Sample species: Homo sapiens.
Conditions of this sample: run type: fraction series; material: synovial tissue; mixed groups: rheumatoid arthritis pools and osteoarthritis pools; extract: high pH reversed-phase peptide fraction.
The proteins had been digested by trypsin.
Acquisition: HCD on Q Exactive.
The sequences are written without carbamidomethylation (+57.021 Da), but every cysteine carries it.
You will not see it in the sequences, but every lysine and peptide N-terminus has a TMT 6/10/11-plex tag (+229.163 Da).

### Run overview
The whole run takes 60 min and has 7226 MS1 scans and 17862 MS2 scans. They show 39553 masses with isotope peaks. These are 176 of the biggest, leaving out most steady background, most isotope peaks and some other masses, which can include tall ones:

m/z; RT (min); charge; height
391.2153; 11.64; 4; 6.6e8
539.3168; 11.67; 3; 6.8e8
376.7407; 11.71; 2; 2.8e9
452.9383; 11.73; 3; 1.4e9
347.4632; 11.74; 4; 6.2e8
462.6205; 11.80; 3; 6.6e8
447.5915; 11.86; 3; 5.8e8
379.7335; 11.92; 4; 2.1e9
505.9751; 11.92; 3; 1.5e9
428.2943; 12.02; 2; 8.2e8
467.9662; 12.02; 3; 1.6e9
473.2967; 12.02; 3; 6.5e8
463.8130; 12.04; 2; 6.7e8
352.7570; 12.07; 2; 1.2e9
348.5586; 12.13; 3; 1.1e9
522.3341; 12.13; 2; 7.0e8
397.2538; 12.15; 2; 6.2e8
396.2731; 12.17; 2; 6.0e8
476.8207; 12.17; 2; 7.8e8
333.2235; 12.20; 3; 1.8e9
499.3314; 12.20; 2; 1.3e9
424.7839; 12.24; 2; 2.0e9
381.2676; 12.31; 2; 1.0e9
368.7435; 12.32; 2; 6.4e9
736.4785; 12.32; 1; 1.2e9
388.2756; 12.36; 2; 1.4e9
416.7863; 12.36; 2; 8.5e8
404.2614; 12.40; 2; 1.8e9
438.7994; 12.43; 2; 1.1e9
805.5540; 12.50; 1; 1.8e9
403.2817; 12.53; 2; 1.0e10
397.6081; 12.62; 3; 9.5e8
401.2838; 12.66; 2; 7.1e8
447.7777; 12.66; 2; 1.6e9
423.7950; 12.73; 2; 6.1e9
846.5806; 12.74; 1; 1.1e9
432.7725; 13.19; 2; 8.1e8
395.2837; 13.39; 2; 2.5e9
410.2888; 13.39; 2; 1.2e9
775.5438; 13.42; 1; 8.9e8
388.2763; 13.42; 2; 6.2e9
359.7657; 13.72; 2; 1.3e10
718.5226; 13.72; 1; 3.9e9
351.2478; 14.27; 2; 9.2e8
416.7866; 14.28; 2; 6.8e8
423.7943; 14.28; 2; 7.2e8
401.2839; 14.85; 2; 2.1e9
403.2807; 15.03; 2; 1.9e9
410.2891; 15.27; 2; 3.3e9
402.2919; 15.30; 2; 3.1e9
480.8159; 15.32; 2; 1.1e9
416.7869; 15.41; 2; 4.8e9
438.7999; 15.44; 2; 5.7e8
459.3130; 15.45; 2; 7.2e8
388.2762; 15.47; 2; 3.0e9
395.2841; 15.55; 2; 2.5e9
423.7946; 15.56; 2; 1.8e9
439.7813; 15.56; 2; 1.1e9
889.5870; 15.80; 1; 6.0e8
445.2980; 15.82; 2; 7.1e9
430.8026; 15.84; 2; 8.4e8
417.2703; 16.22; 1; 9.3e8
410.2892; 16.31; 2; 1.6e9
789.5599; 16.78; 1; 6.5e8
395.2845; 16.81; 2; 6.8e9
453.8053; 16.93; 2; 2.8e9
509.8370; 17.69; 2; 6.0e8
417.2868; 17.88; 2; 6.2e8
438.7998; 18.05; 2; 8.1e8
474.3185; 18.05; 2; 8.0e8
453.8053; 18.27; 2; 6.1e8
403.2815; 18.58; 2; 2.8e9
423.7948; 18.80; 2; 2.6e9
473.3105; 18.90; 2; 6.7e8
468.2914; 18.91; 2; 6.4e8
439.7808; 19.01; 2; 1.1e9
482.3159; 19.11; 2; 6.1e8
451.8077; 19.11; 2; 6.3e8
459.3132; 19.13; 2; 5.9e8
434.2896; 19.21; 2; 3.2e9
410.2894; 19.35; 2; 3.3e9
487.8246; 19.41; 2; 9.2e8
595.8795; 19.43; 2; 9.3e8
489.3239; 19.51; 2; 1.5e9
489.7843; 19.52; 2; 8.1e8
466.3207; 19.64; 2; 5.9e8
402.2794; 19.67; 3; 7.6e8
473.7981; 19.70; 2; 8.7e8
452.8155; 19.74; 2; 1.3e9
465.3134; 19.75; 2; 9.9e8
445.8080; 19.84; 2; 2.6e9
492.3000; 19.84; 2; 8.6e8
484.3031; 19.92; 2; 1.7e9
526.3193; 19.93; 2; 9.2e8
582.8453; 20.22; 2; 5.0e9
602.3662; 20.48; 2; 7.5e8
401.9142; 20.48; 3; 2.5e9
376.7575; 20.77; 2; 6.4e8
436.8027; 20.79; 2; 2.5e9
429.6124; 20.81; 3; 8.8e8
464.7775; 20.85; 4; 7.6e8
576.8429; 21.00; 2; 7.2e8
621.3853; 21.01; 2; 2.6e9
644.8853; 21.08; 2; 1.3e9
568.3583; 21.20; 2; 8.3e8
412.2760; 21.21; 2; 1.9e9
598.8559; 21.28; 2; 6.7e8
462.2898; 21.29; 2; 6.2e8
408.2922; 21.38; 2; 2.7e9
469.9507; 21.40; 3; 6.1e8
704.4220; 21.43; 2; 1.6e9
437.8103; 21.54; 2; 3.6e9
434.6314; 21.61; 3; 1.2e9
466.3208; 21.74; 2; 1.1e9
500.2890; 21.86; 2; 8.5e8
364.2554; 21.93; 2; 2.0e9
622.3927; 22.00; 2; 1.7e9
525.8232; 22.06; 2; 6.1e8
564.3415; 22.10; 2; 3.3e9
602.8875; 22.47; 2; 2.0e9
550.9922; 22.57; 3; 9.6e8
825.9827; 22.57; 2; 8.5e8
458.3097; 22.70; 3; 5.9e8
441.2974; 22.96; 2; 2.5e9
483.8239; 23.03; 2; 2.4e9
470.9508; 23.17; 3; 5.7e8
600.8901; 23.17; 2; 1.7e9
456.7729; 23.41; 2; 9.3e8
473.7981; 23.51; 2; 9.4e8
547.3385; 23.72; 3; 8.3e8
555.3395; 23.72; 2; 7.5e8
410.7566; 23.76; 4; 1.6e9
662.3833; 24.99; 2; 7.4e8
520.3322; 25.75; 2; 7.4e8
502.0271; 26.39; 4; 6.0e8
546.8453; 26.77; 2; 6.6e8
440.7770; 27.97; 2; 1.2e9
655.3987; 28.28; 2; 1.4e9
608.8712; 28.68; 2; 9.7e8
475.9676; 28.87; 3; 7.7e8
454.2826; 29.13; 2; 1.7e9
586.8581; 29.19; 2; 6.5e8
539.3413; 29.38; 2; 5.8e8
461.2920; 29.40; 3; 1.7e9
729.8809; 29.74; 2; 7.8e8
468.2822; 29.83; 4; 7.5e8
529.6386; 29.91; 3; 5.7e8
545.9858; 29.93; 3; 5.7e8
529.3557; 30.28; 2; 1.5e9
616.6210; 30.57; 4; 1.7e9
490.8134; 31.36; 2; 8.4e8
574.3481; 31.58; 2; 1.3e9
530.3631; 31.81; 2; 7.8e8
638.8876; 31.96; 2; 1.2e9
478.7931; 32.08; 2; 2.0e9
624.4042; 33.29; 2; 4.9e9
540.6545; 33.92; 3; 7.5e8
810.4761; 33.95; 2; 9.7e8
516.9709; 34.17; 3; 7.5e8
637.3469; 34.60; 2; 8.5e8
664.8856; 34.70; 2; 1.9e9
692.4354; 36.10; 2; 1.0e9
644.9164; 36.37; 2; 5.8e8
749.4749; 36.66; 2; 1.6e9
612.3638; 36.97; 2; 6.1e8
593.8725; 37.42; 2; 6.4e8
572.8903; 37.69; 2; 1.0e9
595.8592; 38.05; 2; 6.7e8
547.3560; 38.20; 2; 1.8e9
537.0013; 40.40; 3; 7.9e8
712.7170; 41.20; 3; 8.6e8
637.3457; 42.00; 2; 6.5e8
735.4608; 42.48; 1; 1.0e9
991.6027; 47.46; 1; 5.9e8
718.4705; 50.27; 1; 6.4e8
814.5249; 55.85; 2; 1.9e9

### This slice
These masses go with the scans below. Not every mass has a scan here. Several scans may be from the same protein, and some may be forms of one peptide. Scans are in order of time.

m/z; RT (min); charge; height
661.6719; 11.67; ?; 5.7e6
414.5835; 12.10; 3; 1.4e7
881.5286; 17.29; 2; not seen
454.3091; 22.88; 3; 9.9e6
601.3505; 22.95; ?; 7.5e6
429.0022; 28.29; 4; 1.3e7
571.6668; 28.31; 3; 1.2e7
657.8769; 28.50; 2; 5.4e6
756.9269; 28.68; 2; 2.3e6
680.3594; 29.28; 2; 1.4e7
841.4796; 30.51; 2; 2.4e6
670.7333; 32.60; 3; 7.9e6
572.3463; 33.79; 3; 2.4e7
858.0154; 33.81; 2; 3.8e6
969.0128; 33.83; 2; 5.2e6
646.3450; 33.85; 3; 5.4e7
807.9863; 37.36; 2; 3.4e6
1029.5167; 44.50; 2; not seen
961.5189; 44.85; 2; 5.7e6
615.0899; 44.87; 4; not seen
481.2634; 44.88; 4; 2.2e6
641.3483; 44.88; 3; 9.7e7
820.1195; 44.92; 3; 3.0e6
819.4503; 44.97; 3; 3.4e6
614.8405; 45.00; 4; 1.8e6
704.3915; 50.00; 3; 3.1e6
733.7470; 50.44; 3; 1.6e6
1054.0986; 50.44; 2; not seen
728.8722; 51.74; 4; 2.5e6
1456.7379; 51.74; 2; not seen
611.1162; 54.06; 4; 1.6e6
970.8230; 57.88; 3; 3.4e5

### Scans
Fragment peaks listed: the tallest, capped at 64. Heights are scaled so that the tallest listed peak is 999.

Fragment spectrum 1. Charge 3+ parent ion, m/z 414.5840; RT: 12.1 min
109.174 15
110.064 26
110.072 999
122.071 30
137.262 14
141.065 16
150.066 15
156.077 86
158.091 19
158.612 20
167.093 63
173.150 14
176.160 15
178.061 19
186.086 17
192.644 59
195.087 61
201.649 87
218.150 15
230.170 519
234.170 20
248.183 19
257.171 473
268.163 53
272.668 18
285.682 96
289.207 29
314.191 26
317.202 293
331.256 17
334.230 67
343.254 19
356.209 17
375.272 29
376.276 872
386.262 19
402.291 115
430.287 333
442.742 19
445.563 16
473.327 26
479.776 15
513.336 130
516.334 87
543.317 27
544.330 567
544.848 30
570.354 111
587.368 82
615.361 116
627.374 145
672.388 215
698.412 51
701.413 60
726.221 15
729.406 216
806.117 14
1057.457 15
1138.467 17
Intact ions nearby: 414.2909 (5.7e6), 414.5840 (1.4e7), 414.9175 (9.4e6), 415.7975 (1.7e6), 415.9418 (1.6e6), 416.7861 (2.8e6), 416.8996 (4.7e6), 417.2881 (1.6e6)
Peak assignments: {"immonium H": 110.072, "y1": 376.276, "b3": 544.330, "cleaved tag": 230.170, "y2^2": 257.171, "b2": 430.287, "b1": 317.202, "b6": 729.406, "b5": 672.388, "y4": 627.374, "y2": 513.336, "b4": 615.361, "a2": 402.291, "y3": 570.354, "y3^2": 285.682, "a3": 516.334, "a4": 587.368, "internal-GH-CO": 167.093, "internal-GH": 195.087, "a6": 701.413, "y5": 698.412, "a1": 289.207, "y4^2": 314.191, "internal-NA-CO": 158.091, "internal-NA": 186.086}
First choice: SINAGGHK - 0.99
From: Non-selective voltage-gated ion channel VDAC2 (VDAC2, P45880)

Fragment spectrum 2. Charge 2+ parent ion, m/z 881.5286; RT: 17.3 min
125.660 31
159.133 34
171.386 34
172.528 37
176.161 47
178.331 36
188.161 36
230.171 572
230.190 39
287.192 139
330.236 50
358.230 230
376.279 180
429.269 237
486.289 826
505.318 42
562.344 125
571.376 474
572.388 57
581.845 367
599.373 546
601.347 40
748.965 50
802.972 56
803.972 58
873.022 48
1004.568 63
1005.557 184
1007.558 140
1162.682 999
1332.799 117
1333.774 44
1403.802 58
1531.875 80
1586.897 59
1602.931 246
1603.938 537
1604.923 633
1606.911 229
Peak assignments: -
First choice: no confident match

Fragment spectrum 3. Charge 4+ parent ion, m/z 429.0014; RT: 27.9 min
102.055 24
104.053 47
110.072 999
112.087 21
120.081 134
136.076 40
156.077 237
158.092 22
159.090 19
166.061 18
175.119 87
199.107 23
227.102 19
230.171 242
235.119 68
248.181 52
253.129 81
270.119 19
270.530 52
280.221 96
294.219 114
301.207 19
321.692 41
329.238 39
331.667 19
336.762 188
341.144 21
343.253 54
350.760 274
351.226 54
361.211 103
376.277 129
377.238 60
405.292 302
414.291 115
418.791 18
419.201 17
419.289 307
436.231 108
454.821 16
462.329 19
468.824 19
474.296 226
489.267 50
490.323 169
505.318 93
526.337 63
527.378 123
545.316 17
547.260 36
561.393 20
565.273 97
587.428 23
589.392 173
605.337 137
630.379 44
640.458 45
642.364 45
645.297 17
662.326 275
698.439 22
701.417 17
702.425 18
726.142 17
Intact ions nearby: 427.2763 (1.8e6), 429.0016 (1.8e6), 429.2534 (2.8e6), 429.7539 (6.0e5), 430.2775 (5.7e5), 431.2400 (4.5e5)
Peak assignments: {"immonium H": 110.072, "b3^2": 419.289, "y5": 662.326, "b2^2": 350.760, "cleaved tag": 230.171, "immonium F": 120.081, "b1^2": 294.219, "y3": 436.231, "y4": 565.273, "y1": 175.119, "b5^2": 526.337, "b5^3": 351.226, "b7-H2O^2": 630.379, "y4-H2O": 547.260, "immonium E": 102.055, "b1": 587.428, "internal-PE-CO": 199.107, "y1-NH3": 158.092, "internal-PEN": 341.144, "immonium R-NH3": 112.087, "internal-PE": 227.102, "y5^2": 331.667, "b4^2": 468.824, "y5-NH3": 645.297, "y3-NH3": 419.201}
First choice: KLHVDPENFR - 0.99
From: Hemoglobin subunit beta (HBB, P68871) (or a close relative)

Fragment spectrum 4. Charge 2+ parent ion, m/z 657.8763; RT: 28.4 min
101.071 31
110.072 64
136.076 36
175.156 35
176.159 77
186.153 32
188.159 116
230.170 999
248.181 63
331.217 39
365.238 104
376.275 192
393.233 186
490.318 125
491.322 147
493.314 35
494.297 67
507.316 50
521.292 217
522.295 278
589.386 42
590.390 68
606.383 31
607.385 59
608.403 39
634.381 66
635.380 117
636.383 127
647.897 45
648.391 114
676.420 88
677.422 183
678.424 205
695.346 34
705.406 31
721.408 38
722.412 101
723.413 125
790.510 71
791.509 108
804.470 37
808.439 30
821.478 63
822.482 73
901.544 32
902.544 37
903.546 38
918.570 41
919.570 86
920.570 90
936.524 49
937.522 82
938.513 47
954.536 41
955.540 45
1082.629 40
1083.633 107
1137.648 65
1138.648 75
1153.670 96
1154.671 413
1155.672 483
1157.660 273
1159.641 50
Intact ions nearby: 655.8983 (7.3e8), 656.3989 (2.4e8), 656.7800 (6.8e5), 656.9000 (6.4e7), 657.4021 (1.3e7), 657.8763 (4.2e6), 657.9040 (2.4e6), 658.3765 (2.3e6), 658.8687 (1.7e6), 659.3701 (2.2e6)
Peak assignments: {"cleaved tag": 230.170, "y1": 376.275, "y5": 821.478, "y2": 507.316, "b1": 331.217, "immonium Y": 136.076, "b5": 808.439}
First choice: TYNSIMK - 0.80
From: Actin, aortic smooth muscle (ACTA2, P62736) (or a close relative), if the peptide is right

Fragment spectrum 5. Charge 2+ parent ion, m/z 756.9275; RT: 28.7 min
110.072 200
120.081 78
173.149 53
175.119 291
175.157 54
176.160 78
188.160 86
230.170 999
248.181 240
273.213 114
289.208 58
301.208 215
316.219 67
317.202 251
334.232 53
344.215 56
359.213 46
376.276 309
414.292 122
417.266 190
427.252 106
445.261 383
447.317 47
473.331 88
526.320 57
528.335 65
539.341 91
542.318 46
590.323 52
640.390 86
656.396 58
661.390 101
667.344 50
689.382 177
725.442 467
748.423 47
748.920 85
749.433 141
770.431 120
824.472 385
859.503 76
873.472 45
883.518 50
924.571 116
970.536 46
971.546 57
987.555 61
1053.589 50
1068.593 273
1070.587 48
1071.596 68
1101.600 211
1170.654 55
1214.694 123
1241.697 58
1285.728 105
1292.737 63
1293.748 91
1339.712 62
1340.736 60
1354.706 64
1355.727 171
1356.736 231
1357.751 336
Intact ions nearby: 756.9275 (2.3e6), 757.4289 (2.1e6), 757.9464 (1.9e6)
Peak assignments: {"cleaved tag": 230.170, "y5": 824.472, "b2": 445.261, "y1": 376.276, "y7": 1068.593, "b1": 317.202, "a2": 417.266, "b4": 689.382, "b2-H2O": 427.252, "a4": 661.390, "y2": 539.341, "y3": 640.390, "parent-NH3^2+i": 748.920, "immonium F": 120.081, "a1": 289.208, "y6": 971.546, "y8-NH3^2": 590.323, "parent-NH3^2": 748.423, "b3": 542.318, "b6": 873.472}
First choice: SQPFPSTYK - 0.99
From: Galactocerebrosidase (GALC, P54803)

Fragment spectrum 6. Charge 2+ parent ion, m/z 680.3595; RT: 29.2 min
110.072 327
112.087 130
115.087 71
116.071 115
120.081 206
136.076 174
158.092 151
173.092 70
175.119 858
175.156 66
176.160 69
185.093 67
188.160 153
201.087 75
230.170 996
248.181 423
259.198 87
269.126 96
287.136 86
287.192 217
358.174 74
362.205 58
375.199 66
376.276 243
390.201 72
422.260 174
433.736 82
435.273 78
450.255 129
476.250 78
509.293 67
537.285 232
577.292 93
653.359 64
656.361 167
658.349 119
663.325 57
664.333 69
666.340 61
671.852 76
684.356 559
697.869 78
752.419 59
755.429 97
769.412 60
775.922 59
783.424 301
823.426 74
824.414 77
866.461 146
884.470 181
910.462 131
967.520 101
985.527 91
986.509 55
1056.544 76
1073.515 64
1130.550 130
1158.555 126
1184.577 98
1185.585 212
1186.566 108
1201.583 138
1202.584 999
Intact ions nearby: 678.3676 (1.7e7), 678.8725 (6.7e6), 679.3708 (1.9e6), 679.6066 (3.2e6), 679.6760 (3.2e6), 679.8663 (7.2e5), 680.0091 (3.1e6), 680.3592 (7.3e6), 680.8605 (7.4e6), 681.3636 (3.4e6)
Peak assignments: {"cleaved tag": 230.170, "y1": 175.119, "b4": 684.356, "b5": 783.424, "b3": 537.285, "b1": 287.192, "b9": 1185.585, "immonium F": 120.081, "b6": 884.470, "a2": 422.260, "immonium Y": 136.076, "a4": 656.361, "y1-NH3": 158.092, "b6-H2O": 866.461, "y8": 910.462, "immonium R-NH3": 112.087, "b2": 450.255, "y6-H2O": 658.349, "b7-H2O": 967.520, "a5": 755.429, "y5": 577.292, "b7": 985.527, "a1": 259.198, "y2-NH3": 287.136, "y4": 476.250, "parent-NH3^2": 671.852, "b8": 1056.544, "internal-AE": 201.087, "y3-NH3": 358.174, "y7": 823.426, "internal-TA": 173.092, "a3": 509.293, "y3": 375.199, "y9": 1073.515, "b4-H2O": 666.340}
First choice: GYSFVTTAER - 0.99
From: Actin, aortic smooth muscle (ACTA2, P62736) (or a close relative)

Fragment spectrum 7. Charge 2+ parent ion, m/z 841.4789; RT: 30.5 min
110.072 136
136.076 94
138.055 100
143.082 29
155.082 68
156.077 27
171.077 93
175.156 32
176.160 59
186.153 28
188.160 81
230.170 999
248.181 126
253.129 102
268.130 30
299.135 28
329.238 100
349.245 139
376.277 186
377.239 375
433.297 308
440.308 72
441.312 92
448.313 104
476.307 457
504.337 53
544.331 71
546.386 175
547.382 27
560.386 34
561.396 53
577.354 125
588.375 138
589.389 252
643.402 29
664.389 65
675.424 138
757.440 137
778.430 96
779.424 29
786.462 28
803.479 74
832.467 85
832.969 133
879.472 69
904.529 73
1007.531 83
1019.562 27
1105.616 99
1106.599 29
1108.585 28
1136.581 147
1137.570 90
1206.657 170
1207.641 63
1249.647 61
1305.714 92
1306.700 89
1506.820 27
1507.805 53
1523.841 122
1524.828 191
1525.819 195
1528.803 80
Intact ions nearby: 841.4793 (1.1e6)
Peak assignments: {"cleaved tag": 230.170, "b2": 476.307, "b1": 377.239, "y2": 433.297, "y1": 376.277, "y3": 546.386, "y9": 1206.657, "b8": 1136.581, "a1": 349.245, "y4": 675.424, "parent-NH3^2": 832.969, "b3": 577.354, "a2": 448.313, "y8": 1105.616, "b5": 778.430, "y10": 1305.714, "b10": 1306.700, "parent-H2O^2": 832.467, "b7": 1007.531, "y5": 803.479, "y6": 904.529, "b6": 879.472, "b4": 664.389, "b9": 1249.647, "a8": 1108.585, "y5-NH3": 786.462}
First choice: FVTSNTQELGK - 0.99
From: Serrate RNA effector molecule homolog (SRRT, Q9BXP5)

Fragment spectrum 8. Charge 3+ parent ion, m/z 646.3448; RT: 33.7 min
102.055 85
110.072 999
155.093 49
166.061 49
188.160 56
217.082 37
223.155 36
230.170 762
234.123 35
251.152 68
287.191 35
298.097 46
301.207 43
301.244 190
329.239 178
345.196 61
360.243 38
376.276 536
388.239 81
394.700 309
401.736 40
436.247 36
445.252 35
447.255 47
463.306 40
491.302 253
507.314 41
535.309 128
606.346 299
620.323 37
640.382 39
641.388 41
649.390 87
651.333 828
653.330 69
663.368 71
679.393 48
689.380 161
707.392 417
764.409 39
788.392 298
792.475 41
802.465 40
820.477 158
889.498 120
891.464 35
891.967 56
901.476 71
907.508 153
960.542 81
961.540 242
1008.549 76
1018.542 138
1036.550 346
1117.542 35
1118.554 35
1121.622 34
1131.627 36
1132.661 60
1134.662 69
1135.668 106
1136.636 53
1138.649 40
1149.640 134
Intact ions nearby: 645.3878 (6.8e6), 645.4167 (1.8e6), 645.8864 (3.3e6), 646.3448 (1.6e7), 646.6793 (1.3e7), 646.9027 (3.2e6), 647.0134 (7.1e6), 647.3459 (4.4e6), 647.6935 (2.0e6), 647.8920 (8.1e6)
Peak assignments: {"immonium H": 110.072, "y3": 651.333, "cleaved tag": 230.170, "y1": 376.276, "b5": 707.392, "b8": 1036.550, "y4^2": 394.700, "b4": 606.346, "y4": 788.392, "y2": 491.302, "b5-H2O": 689.380, "b6": 820.477, "b7": 907.508, "b8-H2O": 1018.542, "b9": 1149.640, "b3": 535.309, "b7-H2O": 889.498, "immonium E": 102.055, "b2": 388.239, "a8": 1008.549, "y5": 901.476, "internal-LH": 251.152, "a5": 679.393, "internal-HC": 298.097, "a3": 507.314, "b6-H2O": 802.465, "a2": 360.243, "internal-SE": 217.082, "b9-H2O": 1131.627, "internal-LH-CO": 223.155, "y7+i": 1118.554, "b1": 287.191, "y7": 1117.542}
First choice: GTFATLSELHCDK - 0.99
From: Hemoglobin subunit beta (HBB, P68871) (or a close relative)
Looks chimeric with: VPVDWSK/2 at m/z 644.89, with y2 463.306, b4 640.382, y3 649.390, y4 764.409, y6 960.542

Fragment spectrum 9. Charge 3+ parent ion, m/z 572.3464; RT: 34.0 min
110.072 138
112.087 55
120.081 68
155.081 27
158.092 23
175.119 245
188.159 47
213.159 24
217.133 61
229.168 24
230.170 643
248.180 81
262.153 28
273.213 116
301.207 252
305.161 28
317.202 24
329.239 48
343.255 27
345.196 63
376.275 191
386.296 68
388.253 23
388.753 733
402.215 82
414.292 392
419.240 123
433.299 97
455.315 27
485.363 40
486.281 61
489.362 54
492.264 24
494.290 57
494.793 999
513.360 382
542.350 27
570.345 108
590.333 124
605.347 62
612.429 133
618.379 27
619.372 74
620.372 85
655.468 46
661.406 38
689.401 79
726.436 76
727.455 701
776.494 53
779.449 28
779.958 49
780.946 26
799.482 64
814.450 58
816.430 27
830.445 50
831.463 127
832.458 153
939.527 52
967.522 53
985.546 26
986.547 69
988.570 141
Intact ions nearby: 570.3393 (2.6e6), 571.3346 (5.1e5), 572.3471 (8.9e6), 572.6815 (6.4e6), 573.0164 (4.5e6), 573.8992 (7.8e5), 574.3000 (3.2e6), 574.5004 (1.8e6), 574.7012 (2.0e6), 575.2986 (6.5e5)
Peak assignments: {"y6^2": 494.793, "y4^2": 388.753, "b5": 727.455, "cleaved tag": 230.170, "b2": 414.292, "b3": 513.360, "b1": 301.207, "y1": 175.119, "y6": 988.570, "b4": 612.429, "y3": 419.240, "a1": 273.213, "internal-PDK": 570.345, "y3-NH3": 402.215, "immonium F": 120.081, "a2": 386.296, "y6-NH3^2": 486.281, "immonium R-NH3": 112.087, "y4": 776.494, "b7": 939.527, "a3": 485.363, "y2-NH3": 305.161, "internal-KP": 455.315, "internal-LV": 213.159, "y1-NH3": 158.092}
First choice: ALVVDPDKPFR - 0.99
From: EH domain-containing protein 2 (EHD2, Q9NZN4)

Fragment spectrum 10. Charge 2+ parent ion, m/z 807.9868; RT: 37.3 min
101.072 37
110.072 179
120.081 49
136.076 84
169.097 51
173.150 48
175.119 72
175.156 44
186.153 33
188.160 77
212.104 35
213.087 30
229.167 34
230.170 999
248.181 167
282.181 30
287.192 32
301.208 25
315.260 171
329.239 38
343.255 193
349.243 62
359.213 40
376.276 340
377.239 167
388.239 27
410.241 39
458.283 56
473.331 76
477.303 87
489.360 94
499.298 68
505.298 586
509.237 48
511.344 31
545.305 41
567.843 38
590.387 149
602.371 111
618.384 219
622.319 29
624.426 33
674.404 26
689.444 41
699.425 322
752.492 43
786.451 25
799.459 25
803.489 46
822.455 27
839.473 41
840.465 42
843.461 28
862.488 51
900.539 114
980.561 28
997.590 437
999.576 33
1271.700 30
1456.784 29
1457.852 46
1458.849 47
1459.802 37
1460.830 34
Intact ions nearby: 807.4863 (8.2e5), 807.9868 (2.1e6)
Peak assignments: {"cleaved tag": 230.170, "b2": 505.298, "y7": 997.590, "y1": 376.276, "b3": 618.384, "b1": 377.239, "a3": 590.387, "y6": 900.539, "y2": 489.360, "a2": 477.303, "y7^2": 499.298, "a1": 349.243, "immonium F": 120.081, "internal-PPNAE": 509.237, "y5": 803.489, "y4": 689.444, "immonium Q": 101.072, "internal-PN": 212.104, "internal-PPNAEL": 622.319, "y7-NH3": 980.561, "y5-NH3": 786.451}
First choice: FQIPPNAELK - 0.95
From: Peptidyl-prolyl cis-trans isomerase FKBP4 (FKBP4, Q02790)

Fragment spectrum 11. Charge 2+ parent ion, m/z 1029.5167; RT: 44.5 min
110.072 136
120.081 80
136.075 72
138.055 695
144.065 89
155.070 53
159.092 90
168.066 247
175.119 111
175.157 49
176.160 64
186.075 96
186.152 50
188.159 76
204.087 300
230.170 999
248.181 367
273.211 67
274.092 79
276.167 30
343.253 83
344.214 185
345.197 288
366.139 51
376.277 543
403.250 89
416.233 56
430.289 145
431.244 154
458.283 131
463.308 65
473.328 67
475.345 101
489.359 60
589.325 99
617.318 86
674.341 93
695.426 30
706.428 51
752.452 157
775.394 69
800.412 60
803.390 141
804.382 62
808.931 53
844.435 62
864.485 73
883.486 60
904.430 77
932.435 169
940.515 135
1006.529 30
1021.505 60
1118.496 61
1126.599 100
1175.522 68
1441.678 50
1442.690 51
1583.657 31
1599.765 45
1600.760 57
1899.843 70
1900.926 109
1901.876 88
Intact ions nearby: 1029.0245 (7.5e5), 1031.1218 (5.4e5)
Peak assignments: {"cleaved tag": 230.170, "y1": 376.277, "b1": 344.214, "b6": 932.435, "y5": 752.452, "b2": 431.244, "b5": 803.390, "y7": 940.515, "y2": 475.345, "y8": 1126.599, "a3": 589.325, "b4": 674.341, "immonium W": 159.092, "a2": 403.250, "b3": 617.318, "a6": 904.430, "immonium Y": 136.075, "a5": 775.394, "b8": 1175.522, "b7": 1118.496, "y6": 883.486, "y11+i": 1442.690, "y11": 1441.678, "b12": 1583.657, "y4": 695.426}
First choice: NSWGEEWGMGGYVK - 0.99
From: Procathepsin L (CTSL, P07711)

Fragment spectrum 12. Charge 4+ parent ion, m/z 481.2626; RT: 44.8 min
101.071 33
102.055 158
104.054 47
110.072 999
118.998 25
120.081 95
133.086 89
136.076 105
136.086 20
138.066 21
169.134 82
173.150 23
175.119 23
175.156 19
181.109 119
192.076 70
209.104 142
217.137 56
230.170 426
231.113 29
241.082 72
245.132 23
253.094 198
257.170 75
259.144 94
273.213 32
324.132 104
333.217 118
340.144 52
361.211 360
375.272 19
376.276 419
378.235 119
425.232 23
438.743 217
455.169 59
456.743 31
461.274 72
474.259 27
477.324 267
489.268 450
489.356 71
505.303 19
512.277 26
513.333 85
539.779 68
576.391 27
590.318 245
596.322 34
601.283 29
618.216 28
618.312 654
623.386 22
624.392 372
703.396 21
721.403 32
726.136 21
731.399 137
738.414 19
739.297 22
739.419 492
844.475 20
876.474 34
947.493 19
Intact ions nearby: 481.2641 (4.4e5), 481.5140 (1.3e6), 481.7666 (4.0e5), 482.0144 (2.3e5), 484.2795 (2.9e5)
Peak assignments: {"immonium H": 110.072, "b3": 618.312, "y4": 739.419, "b2": 489.268, "cleaved tag": 230.170, "y1": 376.276, "y3": 624.392, "b1": 361.211, "y2": 477.324, "a3": 590.318, "y5^2": 438.743, "internal-HD": 253.094, "immonium E": 102.055, "internal-AH": 209.104, "b4": 731.399, "internal-AH-CO": 181.109, "a1": 333.217, "internal-AHD": 324.132, "immonium F": 120.081, "a2": 461.274, "y7^2": 539.779, "internal-MAHD": 455.169, "internal-LM-CO": 217.137, "internal-MAH": 340.144, "immonium M": 104.054, "y8^2": 596.322, "y5": 876.474, "immonium Q": 101.071, "y4-H2O": 721.403, "b3-NH3": 601.283, "y6^2": 474.259, "internal-LM": 245.132, "a4": 703.396, "b5": 844.475}
First choice: MQELLMAHDFTK - 0.99
From: EH domain-containing protein 2 (EHD2, Q9NZN4)

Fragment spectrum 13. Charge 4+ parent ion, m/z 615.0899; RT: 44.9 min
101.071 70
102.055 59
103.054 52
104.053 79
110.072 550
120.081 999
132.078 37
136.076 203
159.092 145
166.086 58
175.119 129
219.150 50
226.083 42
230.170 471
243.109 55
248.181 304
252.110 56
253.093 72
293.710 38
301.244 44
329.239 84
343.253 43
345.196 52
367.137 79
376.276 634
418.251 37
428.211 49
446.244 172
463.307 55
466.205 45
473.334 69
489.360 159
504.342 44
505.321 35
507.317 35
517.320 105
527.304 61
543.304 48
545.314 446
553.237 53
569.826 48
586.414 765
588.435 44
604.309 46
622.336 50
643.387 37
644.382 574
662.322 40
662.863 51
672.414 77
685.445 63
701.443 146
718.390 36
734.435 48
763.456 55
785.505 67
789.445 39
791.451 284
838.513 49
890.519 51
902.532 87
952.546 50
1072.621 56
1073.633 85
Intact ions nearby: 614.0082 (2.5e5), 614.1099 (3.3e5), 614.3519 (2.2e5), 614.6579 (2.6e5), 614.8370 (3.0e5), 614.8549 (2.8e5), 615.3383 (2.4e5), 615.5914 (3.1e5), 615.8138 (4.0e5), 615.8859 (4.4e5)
Peak assignments: {"immonium F": 120.081, "y3": 586.414, "y1": 376.276, "b4": 644.382, "immonium H": 110.072, "cleaved tag": 230.170, "b3": 545.314, "b5": 791.451, "b2": 446.244, "y2": 489.360, "y4": 701.443, "immonium W": 159.092, "a3": 517.320, "internal-NHD": 367.137, "internal-HD": 253.093, "immonium Q": 101.071, "b3-H2O": 527.304, "internal-NH": 252.110, "internal-NQ": 243.109, "a5": 763.456, "b1": 345.196, "b6": 890.519, "y9^2": 662.863, "y6": 952.546, "y8^2": 569.826, "internal-VNHD": 466.205, "y3^2": 293.710, "a2": 418.251}
First choice: DTVVFVNQWSVNHDPLK isolated at M+1 - 0.98
From: Cytochrome P450 1B1 (CYP1B1, Q16678)

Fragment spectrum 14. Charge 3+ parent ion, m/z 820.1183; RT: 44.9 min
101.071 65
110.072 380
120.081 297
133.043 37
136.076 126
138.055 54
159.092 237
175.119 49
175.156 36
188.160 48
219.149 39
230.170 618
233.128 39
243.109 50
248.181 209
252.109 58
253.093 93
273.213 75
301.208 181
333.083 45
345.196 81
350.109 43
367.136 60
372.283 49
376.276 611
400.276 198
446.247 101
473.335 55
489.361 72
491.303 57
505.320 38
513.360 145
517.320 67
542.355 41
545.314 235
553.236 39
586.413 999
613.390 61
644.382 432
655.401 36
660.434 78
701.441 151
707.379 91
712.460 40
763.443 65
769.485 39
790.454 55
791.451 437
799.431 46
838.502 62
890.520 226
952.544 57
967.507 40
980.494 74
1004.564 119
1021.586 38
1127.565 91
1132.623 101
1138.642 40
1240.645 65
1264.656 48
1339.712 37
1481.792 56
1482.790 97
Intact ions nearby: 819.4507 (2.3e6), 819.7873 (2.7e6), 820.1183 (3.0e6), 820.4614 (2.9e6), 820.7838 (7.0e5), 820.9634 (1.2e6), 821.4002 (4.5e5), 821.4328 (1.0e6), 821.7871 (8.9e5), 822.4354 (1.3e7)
Peak assignments: {"y3": 586.413, "cleaved tag": 230.170, "y1": 376.276, "b5": 791.451, "b4": 644.382, "immonium H": 110.072, "immonium F": 120.081, "immonium W": 159.092, "b3": 545.314, "b6": 890.520, "y4": 701.441, "b7": 1004.564, "b2": 446.247, "b8": 1132.623, "internal-HD": 253.093, "b1": 345.196, "y2": 489.361, "a3": 517.320, "immonium Q": 101.071, "y5": 838.502, "internal-NHD": 367.136, "internal-NH": 252.109, "y6": 952.544, "internal-NQ": 243.109, "y8": 1138.642}
First choice: DTVVFVNQWSVNHDPLK isolated at M+2 - 0.99
From: Cytochrome P450 1B1 (CYP1B1, Q16678)

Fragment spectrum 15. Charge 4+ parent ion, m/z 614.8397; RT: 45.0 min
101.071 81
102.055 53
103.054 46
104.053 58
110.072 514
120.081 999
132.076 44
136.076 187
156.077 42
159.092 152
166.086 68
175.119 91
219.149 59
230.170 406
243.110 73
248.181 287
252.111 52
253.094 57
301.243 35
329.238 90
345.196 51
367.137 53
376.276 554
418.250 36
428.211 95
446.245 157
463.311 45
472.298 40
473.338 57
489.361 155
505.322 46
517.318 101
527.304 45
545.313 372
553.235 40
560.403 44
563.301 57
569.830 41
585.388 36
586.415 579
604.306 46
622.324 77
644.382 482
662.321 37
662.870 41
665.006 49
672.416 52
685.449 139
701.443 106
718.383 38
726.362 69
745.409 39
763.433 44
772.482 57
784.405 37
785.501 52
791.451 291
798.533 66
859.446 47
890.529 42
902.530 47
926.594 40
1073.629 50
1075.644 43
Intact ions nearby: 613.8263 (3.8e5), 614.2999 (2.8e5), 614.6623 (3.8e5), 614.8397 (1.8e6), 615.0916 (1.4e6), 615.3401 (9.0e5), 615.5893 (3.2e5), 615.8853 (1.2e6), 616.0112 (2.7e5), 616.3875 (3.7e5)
Peak assignments: {"immonium F": 120.081, "y3": 586.415, "y1": 376.276, "immonium H": 110.072, "b4": 644.382, "cleaved tag": 230.170, "b3": 545.313, "b5": 791.451, "b2": 446.245, "y2": 489.361, "immonium W": 159.092, "y4": 701.443, "a3": 517.318, "immonium Q": 101.071, "internal-NQ": 243.110, "internal-HD": 253.094, "internal-NHD": 367.137, "internal-NH": 252.111, "b1": 345.196, "b3-H2O": 527.304, "b6": 890.529, "y9^2": 662.870, "y8^2": 569.830, "y10-NH3^2": 718.383, "a2": 418.250}
First choice: DTVVFVNQWSVNHDPLK - 0.99
From: Cytochrome P450 1B1 (CYP1B1, Q16678)

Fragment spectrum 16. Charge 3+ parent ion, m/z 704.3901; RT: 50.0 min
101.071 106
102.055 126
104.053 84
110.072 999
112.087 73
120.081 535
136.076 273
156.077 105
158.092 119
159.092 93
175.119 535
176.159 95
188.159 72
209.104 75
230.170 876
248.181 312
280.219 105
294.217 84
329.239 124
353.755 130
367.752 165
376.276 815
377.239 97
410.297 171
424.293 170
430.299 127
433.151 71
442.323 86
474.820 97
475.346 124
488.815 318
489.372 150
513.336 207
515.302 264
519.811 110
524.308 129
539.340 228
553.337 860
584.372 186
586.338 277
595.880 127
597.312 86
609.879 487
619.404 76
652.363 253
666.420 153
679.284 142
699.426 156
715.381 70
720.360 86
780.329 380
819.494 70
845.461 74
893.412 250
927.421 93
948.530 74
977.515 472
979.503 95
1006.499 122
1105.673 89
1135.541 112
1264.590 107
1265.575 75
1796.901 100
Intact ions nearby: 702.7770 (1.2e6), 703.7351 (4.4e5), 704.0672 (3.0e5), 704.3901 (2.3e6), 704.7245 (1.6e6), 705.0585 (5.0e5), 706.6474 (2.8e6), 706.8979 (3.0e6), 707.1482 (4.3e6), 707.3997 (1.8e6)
Peak assignments: {"cleaved tag": 230.170, "b5^2": 553.337, "immonium F": 120.081, "y1": 175.119, "b6^2": 609.879, "y6": 780.329, "b4^2": 488.815, "y7": 893.412, "b3^2": 424.293, "b2^2": 367.752, "b7^2": 666.420, "y5": 679.284, "immonium E": 102.055, "y8": 1006.499, "y1-NH3": 158.092, "y9": 1135.541, "y10": 1264.590, "immonium Q": 101.071, "b5": 1105.673, "b1^2": 294.217, "immonium R-NH3": 112.087, "y3-NH3": 433.151}
First choice: KFLEELLTTQCDR - 0.99
From: Myosin regulatory light chain 11 (MYL11, Q96A32)

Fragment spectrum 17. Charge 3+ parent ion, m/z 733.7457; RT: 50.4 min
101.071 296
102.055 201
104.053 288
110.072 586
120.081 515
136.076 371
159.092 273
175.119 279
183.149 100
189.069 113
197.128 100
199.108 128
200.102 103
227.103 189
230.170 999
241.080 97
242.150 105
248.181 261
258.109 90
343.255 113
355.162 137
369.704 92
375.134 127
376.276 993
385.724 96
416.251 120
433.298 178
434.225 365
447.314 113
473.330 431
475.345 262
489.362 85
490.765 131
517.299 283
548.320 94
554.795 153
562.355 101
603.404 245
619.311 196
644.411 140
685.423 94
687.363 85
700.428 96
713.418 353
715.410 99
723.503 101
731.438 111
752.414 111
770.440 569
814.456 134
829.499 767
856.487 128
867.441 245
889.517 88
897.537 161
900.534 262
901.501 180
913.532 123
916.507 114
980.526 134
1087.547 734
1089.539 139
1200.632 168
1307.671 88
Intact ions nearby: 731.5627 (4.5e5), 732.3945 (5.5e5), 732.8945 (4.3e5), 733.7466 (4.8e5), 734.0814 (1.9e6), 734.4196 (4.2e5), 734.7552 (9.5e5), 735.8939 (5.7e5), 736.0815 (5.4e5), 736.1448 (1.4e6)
Peak assignments: {"cleaved tag": 230.170, "y1": 376.276, "y5": 829.499, "b8": 1087.547, "b5": 770.440, "b4": 713.418, "immonium Q": 101.071, "immonium M": 104.053, "b2": 517.299, "immonium W": 159.092, "y6": 900.534, "y2": 475.345, "y3": 603.404, "immonium E": 102.055, "b9": 1200.632, "internal-PEQ": 355.162, "internal-GMAD": 375.134, "b1": 416.251, "a4": 685.423}
First choice: WTPVGMADLVAPEQVK - 0.99
From: Cyclin-G-associated kinase (GAK, O14976)

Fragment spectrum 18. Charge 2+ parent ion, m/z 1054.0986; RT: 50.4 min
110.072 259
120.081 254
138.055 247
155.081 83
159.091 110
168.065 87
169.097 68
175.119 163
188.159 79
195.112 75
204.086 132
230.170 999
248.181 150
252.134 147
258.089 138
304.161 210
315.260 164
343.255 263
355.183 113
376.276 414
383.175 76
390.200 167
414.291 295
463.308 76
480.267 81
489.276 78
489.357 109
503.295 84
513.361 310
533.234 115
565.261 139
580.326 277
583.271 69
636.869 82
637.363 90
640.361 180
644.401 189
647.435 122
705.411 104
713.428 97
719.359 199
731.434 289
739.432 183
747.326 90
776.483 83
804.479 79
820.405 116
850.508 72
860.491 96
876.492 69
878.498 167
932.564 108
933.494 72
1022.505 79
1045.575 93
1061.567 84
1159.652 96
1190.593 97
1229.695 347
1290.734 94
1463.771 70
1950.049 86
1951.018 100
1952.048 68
Peak assignments: {"cleaved tag": 230.170, "y1": 376.276, "y10": 1229.695, "b3": 513.361, "b2": 414.291, "b5": 731.434, "b1": 343.255, "immonium F": 120.081, "b4": 644.401, "b6": 878.498, "a1": 315.260, "y4": 647.435, "y2": 489.357, "y7": 932.564, "b5-H2O": 713.428, "b6-H2O": 860.491, "parent-NH3^2": 1045.575, "a6": 850.508, "internal-PAEGVE": 583.271}
First choice: IAVMSFPAEGVESALK - 0.99
From: Cyclin-G-associated kinase (GAK, O14976)

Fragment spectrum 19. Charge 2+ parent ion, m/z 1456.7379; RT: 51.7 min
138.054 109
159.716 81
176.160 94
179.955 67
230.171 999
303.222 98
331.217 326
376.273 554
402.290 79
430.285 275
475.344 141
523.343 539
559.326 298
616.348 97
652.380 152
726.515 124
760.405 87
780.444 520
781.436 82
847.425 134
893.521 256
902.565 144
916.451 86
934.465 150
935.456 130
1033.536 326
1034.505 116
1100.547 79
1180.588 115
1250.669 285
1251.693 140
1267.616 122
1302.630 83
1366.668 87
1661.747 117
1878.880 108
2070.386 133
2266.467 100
Peak assignments: {"cleaved tag": 230.171, "y1": 376.273, "y2": 523.343, "y4": 780.444, "b1": 331.217, "b9": 1033.536, "b3": 559.326, "y8": 1250.669, "b2": 430.285, "y5": 893.521, "y3": 652.380, "b8": 934.465, "b7": 847.425, "b11": 1267.616, "b10": 1180.588, "a1": 303.222, "b4": 616.348, "b6": 760.405, "b8-H2O": 916.451, "a2": 402.290}
First choice: TVEGGSSSVFSMFDQTQIQEFK isolated at M+2 - 0.99
From: Myosin regulatory light chain 11 (MYL11, Q96A32)

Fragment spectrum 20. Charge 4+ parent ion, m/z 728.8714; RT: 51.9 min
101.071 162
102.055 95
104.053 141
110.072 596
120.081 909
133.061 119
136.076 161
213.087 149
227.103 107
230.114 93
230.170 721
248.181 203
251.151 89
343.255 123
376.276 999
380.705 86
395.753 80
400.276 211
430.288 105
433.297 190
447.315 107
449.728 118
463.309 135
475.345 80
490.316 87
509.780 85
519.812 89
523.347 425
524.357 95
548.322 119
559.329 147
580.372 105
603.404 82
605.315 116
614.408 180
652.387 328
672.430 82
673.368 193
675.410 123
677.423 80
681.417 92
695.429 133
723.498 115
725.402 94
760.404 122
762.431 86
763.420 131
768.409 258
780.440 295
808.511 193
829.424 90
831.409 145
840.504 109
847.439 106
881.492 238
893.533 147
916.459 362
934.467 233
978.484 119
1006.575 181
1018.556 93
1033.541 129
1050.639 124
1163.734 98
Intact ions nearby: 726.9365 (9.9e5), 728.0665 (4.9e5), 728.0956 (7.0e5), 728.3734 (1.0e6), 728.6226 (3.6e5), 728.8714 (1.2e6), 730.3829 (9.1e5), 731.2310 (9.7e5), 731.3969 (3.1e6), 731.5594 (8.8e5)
Peak assignments: {"y1": 376.276, "immonium F": 120.081, "cleaved tag": 230.170, "y2": 523.347, "b8-H2O": 916.459, "y3": 652.387, "y4": 780.440, "b8": 934.467, "b5": 673.368, "immonium Q": 101.071, "b3": 559.329, "y5": 893.533, "immonium M": 104.053, "y4-NH3": 763.420, "b9": 1033.541, "b6": 760.404, "b7": 847.439, "b2": 430.288, "immonium E": 102.055, "internal-QT": 230.114, "b7-H2O": 829.424, "y4-H2O": 762.431}
First choice: TVEGGSSSVFSMFDQTQIQEFK isolated at M+2 - 0.95
From: Myosin regulatory light chain 11 (MYL11, Q96A32)

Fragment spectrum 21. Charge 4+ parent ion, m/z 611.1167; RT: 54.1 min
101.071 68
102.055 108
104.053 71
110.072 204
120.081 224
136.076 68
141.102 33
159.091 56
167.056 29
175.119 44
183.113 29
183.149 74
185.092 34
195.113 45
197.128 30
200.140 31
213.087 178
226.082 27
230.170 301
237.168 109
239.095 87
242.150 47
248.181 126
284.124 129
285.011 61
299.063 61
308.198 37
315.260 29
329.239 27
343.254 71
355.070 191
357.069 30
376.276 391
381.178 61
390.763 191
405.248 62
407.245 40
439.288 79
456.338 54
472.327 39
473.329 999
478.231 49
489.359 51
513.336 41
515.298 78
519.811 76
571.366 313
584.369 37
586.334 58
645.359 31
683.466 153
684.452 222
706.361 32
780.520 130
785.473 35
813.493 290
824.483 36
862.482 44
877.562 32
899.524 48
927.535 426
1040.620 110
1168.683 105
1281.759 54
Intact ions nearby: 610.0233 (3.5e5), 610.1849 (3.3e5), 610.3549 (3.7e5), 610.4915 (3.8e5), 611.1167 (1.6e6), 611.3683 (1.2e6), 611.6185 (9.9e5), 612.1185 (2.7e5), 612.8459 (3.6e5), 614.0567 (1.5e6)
Peak assignments: {"y2": 473.329, "b6": 927.535, "y1": 376.276, "b3": 571.366, "cleaved tag": 230.170, "b5": 813.493, "b4": 684.452, "y5^2": 390.763, "internal-PD": 213.087, "y4": 683.466, "y5": 780.520, "internal-PDA": 284.124, "b7": 1040.620, "y2^2": 237.168, "immonium E": 102.055, "b8": 1168.683, "y6^2": 439.288, "b1": 343.254, "immonium Q": 101.071, "internal-PPPI": 405.248, "internal-PDAP": 381.178, "b2": 456.338, "b9": 1281.759, "internal-PDAPP": 478.231, "internal-IQ": 242.150, "internal-PP": 195.113, "internal-PPI": 308.198, "internal-PD-CO": 185.092, "a1": 315.260}
First choice: LLDLENIQIPDAPPPIPK - 0.99
From: Engulfment and cell motility protein 1 (ELMO1, Q92556)

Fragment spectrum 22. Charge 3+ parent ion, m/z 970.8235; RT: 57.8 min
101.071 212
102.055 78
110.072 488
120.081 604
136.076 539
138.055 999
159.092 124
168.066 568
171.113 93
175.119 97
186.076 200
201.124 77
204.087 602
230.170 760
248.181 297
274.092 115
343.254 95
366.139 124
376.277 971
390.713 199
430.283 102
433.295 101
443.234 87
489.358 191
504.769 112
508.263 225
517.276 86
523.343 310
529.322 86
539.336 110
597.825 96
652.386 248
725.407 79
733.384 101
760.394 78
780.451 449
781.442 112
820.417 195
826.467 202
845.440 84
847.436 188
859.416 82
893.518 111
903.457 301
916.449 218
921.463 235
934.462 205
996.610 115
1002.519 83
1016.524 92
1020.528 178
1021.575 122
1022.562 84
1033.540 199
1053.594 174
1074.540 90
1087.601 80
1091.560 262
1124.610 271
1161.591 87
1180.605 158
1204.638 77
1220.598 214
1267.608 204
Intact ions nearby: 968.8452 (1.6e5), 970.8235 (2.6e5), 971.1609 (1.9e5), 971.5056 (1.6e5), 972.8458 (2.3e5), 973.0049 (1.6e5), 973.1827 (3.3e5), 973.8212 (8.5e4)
Peak assignments: {"y1": 376.277, "cleaved tag": 230.170, "immonium F": 120.081, "y4": 780.451, "y2": 523.343, "y3": 652.386, "b8-H2O": 916.449, "immonium Q": 101.071, "b8": 934.462, "b9": 1033.540, "b7": 847.436, "b10": 1180.605, "y6": 1021.575, "y5": 893.518, "b2": 430.283, "immonium E": 102.055, "b6": 760.394}
First choice: TVEGGSSSVFSMFDQTQIQEFK - 0.99
From: Myosin regulatory light chain 11 (MYL11, Q96A32)

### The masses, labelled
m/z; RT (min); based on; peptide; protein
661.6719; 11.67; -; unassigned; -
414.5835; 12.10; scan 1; SINAGGHK; VDAC2
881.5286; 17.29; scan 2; unassigned; -
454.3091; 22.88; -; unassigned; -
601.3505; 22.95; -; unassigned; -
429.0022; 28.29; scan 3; KLHVDPENFR; HBB (or a close relative)
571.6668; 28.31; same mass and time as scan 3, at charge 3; KLHVDPENFR; HBB (or a close relative)
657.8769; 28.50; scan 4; TYNSIMK (uncertain); ACTA2 (or a close relative), if the peptide is right
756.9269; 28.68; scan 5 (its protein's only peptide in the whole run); SQPFPSTYK; GALC (rests on one peptide)
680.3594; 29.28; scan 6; GYSFVTTAER; ACTA2 (or a close relative)
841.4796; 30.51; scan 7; FVTSNTQELGK; SRRT
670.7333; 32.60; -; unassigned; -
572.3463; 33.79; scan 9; ALVVDPDKPFR; EHD2
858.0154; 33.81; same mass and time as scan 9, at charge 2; ALVVDPDKPFR; EHD2
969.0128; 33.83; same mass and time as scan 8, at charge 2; GTFATLSELHCDK; HBB (or a close relative)
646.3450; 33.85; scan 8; GTFATLSELHCDK; HBB (or a close relative)
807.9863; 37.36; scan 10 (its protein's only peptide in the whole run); FQIPPNAELK; FKBP4 (rests on one peptide)
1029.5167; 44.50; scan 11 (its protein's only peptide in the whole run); NSWGEEWGMGGYVK; CTSL (rests on one peptide)
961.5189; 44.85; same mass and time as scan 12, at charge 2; MQELLMAHDFTK; EHD2
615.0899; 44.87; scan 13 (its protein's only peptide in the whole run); DTVVFVNQWSVNHDPLK isolated at M+1; CYP1B1 (rests on one peptide)
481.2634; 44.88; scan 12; MQELLMAHDFTK; EHD2
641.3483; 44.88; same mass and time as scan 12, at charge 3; MQELLMAHDFTK; EHD2
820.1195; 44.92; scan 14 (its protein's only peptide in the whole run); DTVVFVNQWSVNHDPLK isolated at M+2; CYP1B1 (rests on one peptide)
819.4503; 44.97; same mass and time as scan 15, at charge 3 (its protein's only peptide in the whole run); DTVVFVNQWSVNHDPLK; CYP1B1 (rests on one peptide)
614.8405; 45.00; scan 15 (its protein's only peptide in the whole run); DTVVFVNQWSVNHDPLK; CYP1B1 (rests on one peptide)
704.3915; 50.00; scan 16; KFLEELLTTQCDR; MYL11
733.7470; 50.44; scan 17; WTPVGMADLVAPEQVK; GAK
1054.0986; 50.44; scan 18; IAVMSFPAEGVESALK; GAK
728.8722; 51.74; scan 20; TVEGGSSSVFSMFDQTQIQEFK isolated at M+2; MYL11
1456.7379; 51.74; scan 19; TVEGGSSSVFSMFDQTQIQEFK isolated at M+2; MYL11
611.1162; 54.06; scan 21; LLDLENIQIPDAPPPIPK; ELMO1
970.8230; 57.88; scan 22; TVEGGSSSVFSMFDQTQIQEFK; MYL11

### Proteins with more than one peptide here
- Scans 3 and 8: 2 peptides of Hemoglobin subunit beta (HBB, P68871). These scans cover residues 84-105 of its 147 residues. 1 of the peptides could also come from a close relative.
- Scans 9 and 12: 2 peptides of EH domain-containing protein 2 (EHD2, Q9NZN4). These scans cover residues 113-123 and 359-370 of its 543 residues.
- Scans 16, 19, 20 and 22: 2 peptides of Myosin regulatory light chain 11 (MYL11, Q96A32). These scans cover residues 10-31 and 118-130 of its 169 residues.
- Scans 17 and 18: 2 peptides of Cyclin-G-associated kinase (GAK, O14976). These scans cover residues 417-432 and 1249-1264 of its 1311 residues.